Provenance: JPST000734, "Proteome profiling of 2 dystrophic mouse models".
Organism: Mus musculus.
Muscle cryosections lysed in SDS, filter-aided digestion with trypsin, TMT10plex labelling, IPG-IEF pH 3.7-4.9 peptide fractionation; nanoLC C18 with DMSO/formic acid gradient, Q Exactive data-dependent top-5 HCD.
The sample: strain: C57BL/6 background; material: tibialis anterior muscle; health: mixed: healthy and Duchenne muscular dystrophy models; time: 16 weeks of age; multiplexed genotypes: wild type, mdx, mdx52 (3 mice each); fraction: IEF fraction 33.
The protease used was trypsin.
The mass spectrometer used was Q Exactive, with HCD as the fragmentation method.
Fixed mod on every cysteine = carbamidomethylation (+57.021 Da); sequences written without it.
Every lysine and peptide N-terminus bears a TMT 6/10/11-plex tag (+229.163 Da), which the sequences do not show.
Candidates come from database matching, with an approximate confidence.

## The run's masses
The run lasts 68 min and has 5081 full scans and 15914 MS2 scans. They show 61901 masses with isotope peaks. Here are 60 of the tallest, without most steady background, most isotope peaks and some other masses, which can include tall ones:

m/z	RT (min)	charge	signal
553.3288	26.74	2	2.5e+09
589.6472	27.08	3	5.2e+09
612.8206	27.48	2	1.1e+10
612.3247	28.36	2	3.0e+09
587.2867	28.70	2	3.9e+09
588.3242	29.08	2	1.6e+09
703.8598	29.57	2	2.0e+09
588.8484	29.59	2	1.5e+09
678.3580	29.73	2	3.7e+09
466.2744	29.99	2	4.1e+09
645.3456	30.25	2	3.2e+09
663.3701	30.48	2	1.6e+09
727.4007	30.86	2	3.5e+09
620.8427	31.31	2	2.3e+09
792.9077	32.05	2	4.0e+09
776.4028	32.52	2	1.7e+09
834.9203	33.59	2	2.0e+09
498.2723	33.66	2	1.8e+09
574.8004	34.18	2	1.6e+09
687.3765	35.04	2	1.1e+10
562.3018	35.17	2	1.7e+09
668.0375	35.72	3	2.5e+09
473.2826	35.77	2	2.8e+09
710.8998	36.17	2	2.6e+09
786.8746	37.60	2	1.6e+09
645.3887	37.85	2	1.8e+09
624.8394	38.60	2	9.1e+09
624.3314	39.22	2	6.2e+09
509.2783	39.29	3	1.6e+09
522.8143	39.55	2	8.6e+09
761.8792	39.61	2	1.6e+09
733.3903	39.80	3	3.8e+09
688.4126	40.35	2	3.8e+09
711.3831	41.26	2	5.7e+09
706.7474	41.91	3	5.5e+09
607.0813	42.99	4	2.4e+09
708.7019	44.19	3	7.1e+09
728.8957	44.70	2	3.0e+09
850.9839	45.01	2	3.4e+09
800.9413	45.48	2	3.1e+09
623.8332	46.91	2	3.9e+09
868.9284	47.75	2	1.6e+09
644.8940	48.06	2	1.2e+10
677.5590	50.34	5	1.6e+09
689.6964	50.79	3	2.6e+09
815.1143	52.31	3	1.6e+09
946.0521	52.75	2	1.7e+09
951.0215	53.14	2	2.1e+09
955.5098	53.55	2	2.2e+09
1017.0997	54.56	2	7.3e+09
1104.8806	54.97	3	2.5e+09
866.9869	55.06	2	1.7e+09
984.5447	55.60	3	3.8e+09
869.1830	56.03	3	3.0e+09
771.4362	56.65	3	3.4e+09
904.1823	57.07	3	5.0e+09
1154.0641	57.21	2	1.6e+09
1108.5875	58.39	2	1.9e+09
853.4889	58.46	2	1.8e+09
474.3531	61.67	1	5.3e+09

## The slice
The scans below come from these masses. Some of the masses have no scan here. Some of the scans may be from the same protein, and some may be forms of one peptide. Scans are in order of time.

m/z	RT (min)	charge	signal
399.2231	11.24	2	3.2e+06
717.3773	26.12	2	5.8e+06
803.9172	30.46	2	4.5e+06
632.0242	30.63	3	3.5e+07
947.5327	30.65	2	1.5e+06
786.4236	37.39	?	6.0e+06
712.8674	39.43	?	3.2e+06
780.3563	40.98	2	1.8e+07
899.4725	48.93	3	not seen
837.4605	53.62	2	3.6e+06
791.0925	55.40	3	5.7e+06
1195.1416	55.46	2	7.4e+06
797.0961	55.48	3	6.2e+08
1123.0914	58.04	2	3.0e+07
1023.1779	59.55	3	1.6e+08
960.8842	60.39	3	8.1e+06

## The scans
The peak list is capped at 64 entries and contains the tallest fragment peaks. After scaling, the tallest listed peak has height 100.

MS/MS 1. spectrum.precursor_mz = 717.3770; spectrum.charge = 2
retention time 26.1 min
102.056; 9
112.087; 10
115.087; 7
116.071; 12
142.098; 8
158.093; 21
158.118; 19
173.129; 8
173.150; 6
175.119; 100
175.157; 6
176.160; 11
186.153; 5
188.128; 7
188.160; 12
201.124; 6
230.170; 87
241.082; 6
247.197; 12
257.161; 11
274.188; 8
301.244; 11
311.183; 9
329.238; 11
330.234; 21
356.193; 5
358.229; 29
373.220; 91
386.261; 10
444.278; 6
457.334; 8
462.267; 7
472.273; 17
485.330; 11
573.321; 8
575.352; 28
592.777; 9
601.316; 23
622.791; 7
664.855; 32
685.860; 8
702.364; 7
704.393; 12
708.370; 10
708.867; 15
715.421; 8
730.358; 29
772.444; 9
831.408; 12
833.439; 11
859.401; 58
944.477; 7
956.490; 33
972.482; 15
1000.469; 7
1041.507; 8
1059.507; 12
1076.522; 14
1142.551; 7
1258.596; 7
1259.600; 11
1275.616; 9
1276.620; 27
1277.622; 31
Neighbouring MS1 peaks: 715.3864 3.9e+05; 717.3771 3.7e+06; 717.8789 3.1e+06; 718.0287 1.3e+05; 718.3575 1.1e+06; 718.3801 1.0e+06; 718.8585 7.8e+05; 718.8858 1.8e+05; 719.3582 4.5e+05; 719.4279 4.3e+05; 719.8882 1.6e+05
Putative peptide: QNEEELSTVR (0.99)
Fragment assignments:
102.056	imm E
112.087	imm R-NH3
158.093	y1-NH3
173.129	int(LS-CO)
175.119	y1
201.124	int(LS)
230.170	cleaved tag
257.161	y2-NH3
274.188	y2
330.234	a1
358.229	b1
444.278	a2
462.267	y4
472.273	b2
573.321	a3
575.352	y5
601.316	b3
702.364	a4
704.393	y6
708.370	precursor-H2O^2
708.867	precursor-NH3^2
730.358	b4
831.408	a5
833.439	y7
859.401	b5
944.477	y8-H2O
972.482	b6
1041.507	b7-H2O
1059.507	b7
1076.522	y9
1142.551	b8-H2O

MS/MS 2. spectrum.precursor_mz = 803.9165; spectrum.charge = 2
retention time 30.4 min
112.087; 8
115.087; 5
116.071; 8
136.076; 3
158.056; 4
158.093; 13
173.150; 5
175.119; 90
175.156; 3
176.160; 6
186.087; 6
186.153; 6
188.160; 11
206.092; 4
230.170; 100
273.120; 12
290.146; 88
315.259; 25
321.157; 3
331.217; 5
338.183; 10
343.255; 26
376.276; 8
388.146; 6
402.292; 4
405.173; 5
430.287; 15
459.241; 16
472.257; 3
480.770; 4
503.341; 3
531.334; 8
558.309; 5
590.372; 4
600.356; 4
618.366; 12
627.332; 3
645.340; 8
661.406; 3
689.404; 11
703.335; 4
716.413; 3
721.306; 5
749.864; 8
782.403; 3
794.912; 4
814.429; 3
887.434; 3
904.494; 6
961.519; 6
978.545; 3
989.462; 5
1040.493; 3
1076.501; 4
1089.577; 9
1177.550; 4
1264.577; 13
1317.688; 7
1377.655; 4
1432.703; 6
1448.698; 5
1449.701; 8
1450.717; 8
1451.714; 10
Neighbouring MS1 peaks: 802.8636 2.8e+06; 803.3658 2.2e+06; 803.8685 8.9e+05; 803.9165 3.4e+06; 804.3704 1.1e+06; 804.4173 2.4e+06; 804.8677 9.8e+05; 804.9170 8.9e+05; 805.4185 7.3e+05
Putative peptide: LSTSANTGQIDDR (0.99)
Fragment assignments:
112.087	imm R-NH3
158.093	y1-NH3
175.119	y1
186.087	int(AN)
230.170	cleaved tag
273.120	y2-NH3
290.146	y2
315.259	a1
343.255	b1
388.146	y3-NH3
402.292	a2
405.173	y3
430.287	b2
503.341	a3
531.334	b3
590.372	a4
600.356	b4-H2O
618.366	b4
661.406	a5
689.404	b5
703.335	y6
794.912	precursor-H2O^2
904.494	b7
961.519	b8
989.462	y9
1076.501	y10
1089.577	b9
1177.550	y11
1264.577	y12
1317.688	b11
1432.703	b12

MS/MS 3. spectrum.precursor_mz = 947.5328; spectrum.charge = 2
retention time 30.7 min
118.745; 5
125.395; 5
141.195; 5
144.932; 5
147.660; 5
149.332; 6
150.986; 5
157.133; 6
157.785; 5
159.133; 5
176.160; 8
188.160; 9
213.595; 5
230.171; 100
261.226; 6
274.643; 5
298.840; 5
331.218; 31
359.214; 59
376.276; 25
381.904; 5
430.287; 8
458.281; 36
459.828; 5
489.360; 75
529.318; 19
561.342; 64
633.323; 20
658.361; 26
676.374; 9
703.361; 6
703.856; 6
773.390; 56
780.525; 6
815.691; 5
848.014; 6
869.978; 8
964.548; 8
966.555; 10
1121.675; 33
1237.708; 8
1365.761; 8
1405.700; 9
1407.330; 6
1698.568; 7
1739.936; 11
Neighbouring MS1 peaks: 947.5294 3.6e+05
Putative peptide: EVAEN[Deamidated]CKDIK (0.99)
Fragment assignments:
230.171	cleaved tag
331.218	a1
359.214	b1
376.276	y1
430.287	a2
458.281	b2
489.360	y2
529.318	b3
561.342	y5^2
633.323	int(N[Deamidated]CK)
658.361	b4
703.361	b8^2
773.390	b5
1121.675	y5
1405.700	b8

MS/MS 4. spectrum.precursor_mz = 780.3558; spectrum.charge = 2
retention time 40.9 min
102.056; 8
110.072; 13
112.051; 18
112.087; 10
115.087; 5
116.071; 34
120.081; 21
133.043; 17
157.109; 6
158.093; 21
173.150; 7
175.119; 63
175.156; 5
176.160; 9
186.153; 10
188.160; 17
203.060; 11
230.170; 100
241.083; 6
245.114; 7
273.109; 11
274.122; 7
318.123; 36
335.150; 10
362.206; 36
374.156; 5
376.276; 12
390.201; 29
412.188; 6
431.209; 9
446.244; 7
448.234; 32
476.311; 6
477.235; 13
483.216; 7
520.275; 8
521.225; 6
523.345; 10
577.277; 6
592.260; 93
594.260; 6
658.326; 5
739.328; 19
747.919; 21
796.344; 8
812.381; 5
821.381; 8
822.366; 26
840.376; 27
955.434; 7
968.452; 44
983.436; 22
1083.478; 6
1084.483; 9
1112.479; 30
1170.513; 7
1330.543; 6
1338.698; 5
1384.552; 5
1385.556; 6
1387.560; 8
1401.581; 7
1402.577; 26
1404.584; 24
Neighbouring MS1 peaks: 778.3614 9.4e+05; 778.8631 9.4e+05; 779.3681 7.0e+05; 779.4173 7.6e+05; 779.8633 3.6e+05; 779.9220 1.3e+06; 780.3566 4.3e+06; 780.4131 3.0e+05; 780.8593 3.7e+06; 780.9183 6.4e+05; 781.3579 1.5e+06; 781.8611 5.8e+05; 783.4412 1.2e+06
Putative peptide: CSDFTE[Methyl]EICR (0.90)
Fragment assignments:
102.056	imm E
112.087	imm R-NH3
120.081	imm F
133.043	imm C(cam)
157.109	y1-H2O
158.093	y1-NH3
175.119	y1
230.170	cleaved tag
245.114	int(TE[Methyl])
273.109	int(E[Methyl]E)
274.122	int(IC)
318.123	y2-NH3
335.150	y2
362.206	a1
374.156	int(TE[Methyl]E)
390.201	b1
431.209	y3-NH3
448.234	y3
477.235	b2
521.225	int(FTE[Methyl]E)
577.277	y4
592.260	b3
739.328	b4
812.381	a5
821.381	y6
822.366	b5-H2O
840.376	b5
955.434	a6
968.452	y7
983.436	b6
1083.478	y8
1084.483	a7
1112.479	b7
1170.513	y9

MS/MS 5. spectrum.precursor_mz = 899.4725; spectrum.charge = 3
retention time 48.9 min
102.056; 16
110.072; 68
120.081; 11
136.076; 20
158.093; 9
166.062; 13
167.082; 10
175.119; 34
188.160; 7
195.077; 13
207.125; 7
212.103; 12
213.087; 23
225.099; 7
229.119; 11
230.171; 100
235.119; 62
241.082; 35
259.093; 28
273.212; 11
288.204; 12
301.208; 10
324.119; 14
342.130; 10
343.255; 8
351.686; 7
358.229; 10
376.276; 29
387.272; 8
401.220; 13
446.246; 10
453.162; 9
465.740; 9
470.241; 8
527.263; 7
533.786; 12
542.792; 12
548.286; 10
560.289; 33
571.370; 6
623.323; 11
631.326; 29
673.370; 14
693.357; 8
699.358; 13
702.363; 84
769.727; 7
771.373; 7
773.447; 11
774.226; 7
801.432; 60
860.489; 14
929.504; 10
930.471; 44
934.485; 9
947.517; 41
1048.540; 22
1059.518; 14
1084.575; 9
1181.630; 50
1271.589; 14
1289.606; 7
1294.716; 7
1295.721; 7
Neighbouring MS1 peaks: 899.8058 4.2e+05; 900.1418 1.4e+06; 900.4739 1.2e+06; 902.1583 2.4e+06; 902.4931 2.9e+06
Putative peptide: QSDAAVEEETILPHSSSVAEVLR (0.99)
Fragment assignments:
102.056	imm E
110.072	imm H
158.093	y1-NH3
175.119	y1
207.125	int(PH-CO)
225.099	int(HS)
229.119	int(VE)
230.171	cleaved tag
235.119	int(PH)
241.082	int(EE-H2O)
259.093	int(EE)
288.204	y2
358.229	b1
387.272	y3
533.786	y10-H2O^2
542.792	y10^2
560.289	b3
631.326	b4
702.363	b5
773.447	y7
801.432	b6
860.489	y8
929.504	y9-H2O
930.471	b7
947.517	y9
1059.518	b8
1084.575	y10
1181.630	y11
1271.589	b10-H2O
1289.606	b10
1294.716	y12
1295.721	y12 M+1

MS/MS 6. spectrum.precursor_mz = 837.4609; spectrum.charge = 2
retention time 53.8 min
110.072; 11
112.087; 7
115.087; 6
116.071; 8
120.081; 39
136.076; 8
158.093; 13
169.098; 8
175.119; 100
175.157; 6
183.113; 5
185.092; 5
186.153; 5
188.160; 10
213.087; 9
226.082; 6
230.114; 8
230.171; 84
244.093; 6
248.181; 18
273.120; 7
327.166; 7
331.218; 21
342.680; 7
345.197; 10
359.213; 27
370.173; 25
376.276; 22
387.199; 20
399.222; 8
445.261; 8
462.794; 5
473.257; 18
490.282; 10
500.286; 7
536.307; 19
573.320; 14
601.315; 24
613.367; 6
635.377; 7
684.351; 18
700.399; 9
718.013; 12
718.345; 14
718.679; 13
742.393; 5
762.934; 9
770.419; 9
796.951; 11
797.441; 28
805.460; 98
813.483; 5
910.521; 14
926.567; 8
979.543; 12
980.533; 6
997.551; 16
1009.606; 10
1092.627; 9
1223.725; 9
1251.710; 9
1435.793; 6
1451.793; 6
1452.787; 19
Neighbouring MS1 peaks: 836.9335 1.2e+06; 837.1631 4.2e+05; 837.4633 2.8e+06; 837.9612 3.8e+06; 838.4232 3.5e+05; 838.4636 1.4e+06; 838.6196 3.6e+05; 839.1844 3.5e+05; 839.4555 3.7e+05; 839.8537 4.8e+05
Putative peptide: ENQM[Oxidation]LLSLLPDR (0.99)
Fragment assignments:
112.087	imm R-NH3
158.093	y1-NH3
175.119	y1
230.171	cleaved tag
273.120	y2-NH3
331.218	a1
359.213	b1
370.173	y3-NH3
387.199	y3
445.261	a2
473.257	b2
500.286	y4
573.320	a3
601.315	b3
613.367	y5
684.351	b4-CH4SO
700.399	y6
797.441	b5-CH4SO
805.460	precursor-CH4SO^2
813.483	y7
910.521	b6-CH4SO
926.567	y8
997.551	b7-CH4SO
1009.606	y9-CH4SO
1223.725	b9-CH4SO
1251.710	y11-CH4SO
1435.793	b11-CH4SO

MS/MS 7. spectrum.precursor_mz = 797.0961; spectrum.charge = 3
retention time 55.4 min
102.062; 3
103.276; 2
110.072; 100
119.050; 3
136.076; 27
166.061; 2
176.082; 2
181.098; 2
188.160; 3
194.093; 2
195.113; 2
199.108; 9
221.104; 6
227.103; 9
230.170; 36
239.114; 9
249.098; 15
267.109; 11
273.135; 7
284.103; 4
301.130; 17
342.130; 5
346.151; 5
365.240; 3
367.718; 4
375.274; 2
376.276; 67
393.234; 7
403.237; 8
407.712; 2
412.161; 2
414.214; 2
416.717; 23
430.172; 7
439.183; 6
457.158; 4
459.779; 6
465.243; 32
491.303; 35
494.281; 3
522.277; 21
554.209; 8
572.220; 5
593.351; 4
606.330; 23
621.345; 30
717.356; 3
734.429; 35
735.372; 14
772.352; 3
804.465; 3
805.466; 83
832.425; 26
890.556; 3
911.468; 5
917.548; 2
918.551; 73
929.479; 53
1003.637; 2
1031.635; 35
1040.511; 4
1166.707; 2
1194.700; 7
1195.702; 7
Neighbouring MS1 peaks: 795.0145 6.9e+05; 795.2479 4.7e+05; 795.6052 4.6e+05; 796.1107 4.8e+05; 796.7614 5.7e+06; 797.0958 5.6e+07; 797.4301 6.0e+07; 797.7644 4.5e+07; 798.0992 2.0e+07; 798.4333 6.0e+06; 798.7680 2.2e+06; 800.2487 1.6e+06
Putative peptide: YEVLALLYHEPPEDDK (0.99)
Fragment assignments:
110.072	imm H
136.076	imm Y
195.113	int(PP)
199.108	int(EP-CO)
227.103	int(EP)
230.170	cleaved tag
239.114	int(HE-CO)
249.098	int(HE-H2O)
267.109	int(HE)
273.135	int(YH-CO)
301.130	int(YH)
342.130	int(PED)
365.240	a1
376.276	y1
393.234	b1
407.712	y5-H2O^2
412.161	int(YHE-H2O)
414.214	int(LYH)
416.717	y5^2
430.172	int(YHE)
439.183	int(PPED)
457.158	int(PEDD)
465.243	y6^2
491.303	y2
494.281	a2
522.277	b2
554.209	int(PPEDD)
593.351	a3
606.330	y3
621.345	b3
717.356	y4-H2O
734.429	b4
735.372	y4
805.466	b5
832.425	y5
890.556	a6
911.468	y6-H2O
918.551	b6
929.479	y6
1003.637	a7
1031.635	b7
1040.511	y7-H2O
1166.707	a8
1194.700	b8
1195.702	b8 M+1

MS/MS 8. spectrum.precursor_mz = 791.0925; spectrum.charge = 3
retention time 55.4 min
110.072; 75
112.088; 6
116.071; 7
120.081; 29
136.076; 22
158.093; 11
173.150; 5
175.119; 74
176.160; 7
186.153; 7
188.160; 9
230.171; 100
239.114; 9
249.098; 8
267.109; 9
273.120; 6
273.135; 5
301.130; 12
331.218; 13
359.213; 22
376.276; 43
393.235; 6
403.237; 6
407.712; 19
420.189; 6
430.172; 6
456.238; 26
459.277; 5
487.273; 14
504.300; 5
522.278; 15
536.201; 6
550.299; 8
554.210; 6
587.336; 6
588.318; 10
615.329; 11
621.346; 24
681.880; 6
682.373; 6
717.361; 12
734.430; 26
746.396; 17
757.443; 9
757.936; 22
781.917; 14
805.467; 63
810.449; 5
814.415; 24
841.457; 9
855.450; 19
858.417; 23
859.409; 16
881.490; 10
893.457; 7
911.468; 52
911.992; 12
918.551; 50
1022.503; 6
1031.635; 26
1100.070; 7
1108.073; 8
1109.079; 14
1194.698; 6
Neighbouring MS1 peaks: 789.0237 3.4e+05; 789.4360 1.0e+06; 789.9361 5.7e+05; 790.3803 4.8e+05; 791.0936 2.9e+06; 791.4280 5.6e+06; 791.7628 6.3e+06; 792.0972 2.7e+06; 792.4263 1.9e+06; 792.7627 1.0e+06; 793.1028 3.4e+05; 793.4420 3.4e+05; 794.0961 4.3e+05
Putative peptide: YEVLALLYHEPPED[Dehydrated]DK (0.45); alternatively YEVLALLYHEPPEDD[Dehydrated]K (0.45)
Fragment assignments for the first candidate:
110.072	imm H
136.076	imm Y
230.171	cleaved tag
239.114	int(HE-CO)
249.098	int(HE-H2O)
267.109	int(HE)
273.135	int(YH-CO)
301.130	int(YH)
376.276	y1
393.235	b1
407.712	y5^2
430.172	int(YHE)
456.238	y6^2
522.278	b2
536.201	int(PPED[Dehydrated]D)
588.318	y3
621.346	b3
717.361	y4
734.430	b4
805.467	b5
814.415	y5
893.457	y6-H2O
911.468	y6
918.551	b6
1022.503	y7-H2O
1031.635	b7
1194.698	b8

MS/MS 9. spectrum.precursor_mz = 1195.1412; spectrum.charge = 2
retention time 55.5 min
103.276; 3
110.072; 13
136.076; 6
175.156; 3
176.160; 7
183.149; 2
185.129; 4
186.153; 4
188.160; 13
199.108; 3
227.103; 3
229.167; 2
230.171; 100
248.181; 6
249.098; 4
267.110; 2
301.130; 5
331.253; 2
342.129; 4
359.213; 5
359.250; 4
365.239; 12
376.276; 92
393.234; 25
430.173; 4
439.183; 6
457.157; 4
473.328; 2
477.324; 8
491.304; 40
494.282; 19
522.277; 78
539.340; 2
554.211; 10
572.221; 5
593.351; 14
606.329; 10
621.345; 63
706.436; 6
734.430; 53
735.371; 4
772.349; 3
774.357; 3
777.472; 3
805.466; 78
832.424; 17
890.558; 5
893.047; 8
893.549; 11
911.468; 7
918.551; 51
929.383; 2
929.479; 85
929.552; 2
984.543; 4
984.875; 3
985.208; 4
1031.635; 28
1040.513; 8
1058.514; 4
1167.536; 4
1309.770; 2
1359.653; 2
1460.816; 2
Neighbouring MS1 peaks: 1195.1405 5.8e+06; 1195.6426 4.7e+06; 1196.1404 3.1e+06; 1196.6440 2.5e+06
The same neutral mass as scan 7, in a different charge state and at about the same time. The peaks in common include scan 7's b6, b7, y1, y2, y3, y4, y5 and y6.
Putative peptide: YEVLALLYHEPPEDDK (0.99)
Fragment assignments:
110.072	imm H
136.076	imm Y
185.129	int(LA)
199.108	int(EP-CO)
227.103	int(EP)
230.171	cleaved tag
249.098	int(HE-H2O)
267.110	int(HE)
301.130	int(YH)
342.129	int(PED)
359.250	y1-NH3
365.239	a1
376.276	y1
393.234	b1
430.173	int(YHE)
439.183	int(PPED)
457.157	int(PEDD)
491.304	y2
494.282	a2
522.277	b2
554.211	int(PPEDD)
593.351	a3
606.329	y3
621.345	b3
706.436	a4
734.430	b4
735.371	y4
777.472	a5
805.466	b5
832.424	y5
890.558	a6
911.468	y6-H2O
918.551	b6
929.479	y6
1031.635	b7
1040.513	y7-H2O
1058.514	y7

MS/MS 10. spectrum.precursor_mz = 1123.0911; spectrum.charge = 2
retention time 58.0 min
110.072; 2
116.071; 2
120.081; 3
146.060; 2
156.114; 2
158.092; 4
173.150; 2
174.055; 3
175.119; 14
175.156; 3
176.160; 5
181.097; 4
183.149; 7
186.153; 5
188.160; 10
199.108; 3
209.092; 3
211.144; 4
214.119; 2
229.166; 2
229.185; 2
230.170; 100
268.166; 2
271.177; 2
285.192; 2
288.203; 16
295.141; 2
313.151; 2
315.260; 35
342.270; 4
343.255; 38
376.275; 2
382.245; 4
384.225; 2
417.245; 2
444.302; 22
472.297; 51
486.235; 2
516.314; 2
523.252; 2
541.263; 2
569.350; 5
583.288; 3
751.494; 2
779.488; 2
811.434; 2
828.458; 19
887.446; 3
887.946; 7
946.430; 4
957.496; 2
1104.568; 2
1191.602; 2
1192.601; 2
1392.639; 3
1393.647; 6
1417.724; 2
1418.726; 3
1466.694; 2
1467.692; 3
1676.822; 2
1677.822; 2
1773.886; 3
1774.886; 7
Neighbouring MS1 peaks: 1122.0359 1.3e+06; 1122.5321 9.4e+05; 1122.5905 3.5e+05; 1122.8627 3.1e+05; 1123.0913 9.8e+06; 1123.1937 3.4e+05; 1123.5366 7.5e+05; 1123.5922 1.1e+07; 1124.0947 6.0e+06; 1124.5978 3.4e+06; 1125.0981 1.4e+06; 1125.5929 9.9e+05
Putative peptide: IEPPLGW[Dioxidation]SFEPTNVELR (0.90)
Fragment assignments:
120.081	imm F
158.092	y1-NH3
175.119	y1
181.097	int(PT-H2O)
183.149	int(PL-CO)
199.108	int(PT)
211.144	int(PL)
214.119	int(NV)
230.170	cleaved tag
268.166	int(PLG)
271.177	y2-NH3
288.203	y2
295.141	int(PTN-H2O)
313.151	int(PTN)
315.260	a1
343.255	b1
417.245	y3
444.302	a2
472.297	b2
486.235	int(PLGW[Dioxidation])
516.314	y4
541.263	int(PTNVE)
569.350	b3
583.288	int(PPLGW[Dioxidation])
751.494	a5
779.488	b5
811.434	y7-NH3
828.458	y7
887.446	y15^2
957.496	y8
1104.568	y9
1191.602	y10
1192.601	y10 M+1
1392.639	y11-NH3
1417.724	b10
1418.726	b10 M+1
1466.694	y12
1467.692	y12 M+1
1676.822	y14
1677.822	y14 M+1
1773.886	y15

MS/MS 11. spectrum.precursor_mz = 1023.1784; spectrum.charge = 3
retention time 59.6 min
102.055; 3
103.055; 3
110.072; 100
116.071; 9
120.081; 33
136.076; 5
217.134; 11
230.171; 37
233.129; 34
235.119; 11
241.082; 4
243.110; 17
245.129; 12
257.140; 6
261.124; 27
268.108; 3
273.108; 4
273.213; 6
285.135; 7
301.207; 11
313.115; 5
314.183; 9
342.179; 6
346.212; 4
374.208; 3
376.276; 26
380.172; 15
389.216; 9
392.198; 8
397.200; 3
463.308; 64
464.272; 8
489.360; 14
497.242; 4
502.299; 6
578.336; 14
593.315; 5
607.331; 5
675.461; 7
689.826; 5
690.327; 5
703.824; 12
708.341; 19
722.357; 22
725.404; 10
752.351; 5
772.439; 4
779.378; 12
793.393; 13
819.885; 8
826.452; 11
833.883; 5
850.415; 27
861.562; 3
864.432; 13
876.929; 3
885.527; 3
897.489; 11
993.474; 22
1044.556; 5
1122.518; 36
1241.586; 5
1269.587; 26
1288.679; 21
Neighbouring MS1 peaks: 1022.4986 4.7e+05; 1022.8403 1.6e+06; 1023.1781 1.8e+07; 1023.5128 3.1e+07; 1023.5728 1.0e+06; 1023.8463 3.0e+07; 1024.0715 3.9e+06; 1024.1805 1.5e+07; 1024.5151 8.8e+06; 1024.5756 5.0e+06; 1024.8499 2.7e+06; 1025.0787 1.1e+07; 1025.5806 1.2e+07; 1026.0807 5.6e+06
Putative peptide: not identified

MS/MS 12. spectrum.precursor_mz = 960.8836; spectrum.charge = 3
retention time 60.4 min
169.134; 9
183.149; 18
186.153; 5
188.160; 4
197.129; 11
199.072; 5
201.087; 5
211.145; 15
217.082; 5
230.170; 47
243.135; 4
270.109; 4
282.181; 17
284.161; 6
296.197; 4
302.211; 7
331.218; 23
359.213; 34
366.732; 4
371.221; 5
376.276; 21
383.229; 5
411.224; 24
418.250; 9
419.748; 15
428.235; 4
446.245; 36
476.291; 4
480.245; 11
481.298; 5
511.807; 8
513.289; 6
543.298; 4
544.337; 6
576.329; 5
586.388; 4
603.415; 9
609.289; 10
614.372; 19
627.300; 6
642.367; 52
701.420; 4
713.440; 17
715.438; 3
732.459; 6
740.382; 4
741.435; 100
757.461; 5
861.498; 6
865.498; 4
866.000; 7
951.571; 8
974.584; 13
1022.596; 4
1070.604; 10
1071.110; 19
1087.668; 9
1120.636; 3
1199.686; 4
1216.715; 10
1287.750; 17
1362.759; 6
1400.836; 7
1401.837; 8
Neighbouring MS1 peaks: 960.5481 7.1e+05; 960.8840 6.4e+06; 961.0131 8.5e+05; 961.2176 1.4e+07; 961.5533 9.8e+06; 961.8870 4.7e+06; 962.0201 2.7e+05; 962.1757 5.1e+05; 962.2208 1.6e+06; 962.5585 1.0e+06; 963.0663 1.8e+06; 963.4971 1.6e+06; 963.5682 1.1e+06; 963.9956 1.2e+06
Putative peptide: ESPVVPLAESELLAEILEEARK (0.99)
Fragment assignments:
169.134	int(PV-CO)
183.149	int(PL-CO)
197.129	int(PV)
199.072	int(ES-H2O)
201.087	int(AE)
211.145	int(PL)
217.082	int(ES)
230.170	cleaved tag
243.135	int(EL)
282.181	int(PLA)
284.161	int(SPV)
296.197	int(PVV)
302.211	y3^2
331.218	a1
359.213	b1
366.732	y4^2
376.276	y1
383.229	int(SPVV)
411.224	int(PLAE)
418.250	a2
428.235	b2-H2O
446.245	b2
543.298	b3
544.337	y7^2
586.388	y3-NH3
603.415	y3
614.372	a4
627.300	int(PLAESE)
642.367	b4
713.440	a5
732.459	y4
741.435	b5
757.461	y11^2
861.498	y5
865.498	y13^2
866.000	y13^2 M+1
951.571	b7
974.584	y6
1070.604	y17^2
1071.110	y17^2 M+1
1087.668	y7
1199.686	y8-NH3
1216.715	y8
1287.750	y9
1400.836	y10
1401.837	y10 M+1

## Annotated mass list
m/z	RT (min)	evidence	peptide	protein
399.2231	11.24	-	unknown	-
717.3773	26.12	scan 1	QNEEELSTVR	Trip11
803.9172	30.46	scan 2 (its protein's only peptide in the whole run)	LSTSANTGQIDDR	Slc41a3 (rests on one peptide)
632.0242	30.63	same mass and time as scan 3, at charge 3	EVAEN[Deamidated]CKDIK	Idh3a
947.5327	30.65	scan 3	EVAEN[Deamidated]CKDIK	Idh3a
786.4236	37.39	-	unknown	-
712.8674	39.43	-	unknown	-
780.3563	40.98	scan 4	CSDFTE[Methyl]EICR	Idh3a
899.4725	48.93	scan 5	QSDAAVEEETILPHSSSVAEVLR	Trip11
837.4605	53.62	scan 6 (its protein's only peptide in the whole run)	ENQM[Oxidation]LLSLLPDR	Mapda (rests on one peptide)
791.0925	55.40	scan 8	YEVLALLYHEPPED[Dehydrated]DK (site uncertain)	Casq1
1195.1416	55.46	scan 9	YEVLALLYHEPPEDDK	Casq1
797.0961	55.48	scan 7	YEVLALLYHEPPEDDK	Casq1
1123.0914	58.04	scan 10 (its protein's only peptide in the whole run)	IEPPLGW[Dioxidation]SFEPTNVELR	Nomo1 (rests on one peptide)
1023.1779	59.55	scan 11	unknown	-
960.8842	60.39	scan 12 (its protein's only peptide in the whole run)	ESPVVPLAESELLAEILEEARK	Dhdh (rests on one peptide)

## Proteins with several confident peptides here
- Scans 1 and 5: 2 peptides of Thyroid hormone receptor interactor 11 (Trip11, B2RY51). These scans cover residues 367-389 and 615-624 of its 1976 residues.
- Scans 3 and 4: 2 peptides of Isocitrate dehydrogenase [NAD] subunit alpha, mitochondrial (Idh3a, Q9D6R2). These scans cover residues 217-226 and 351-360 of its 366 residues.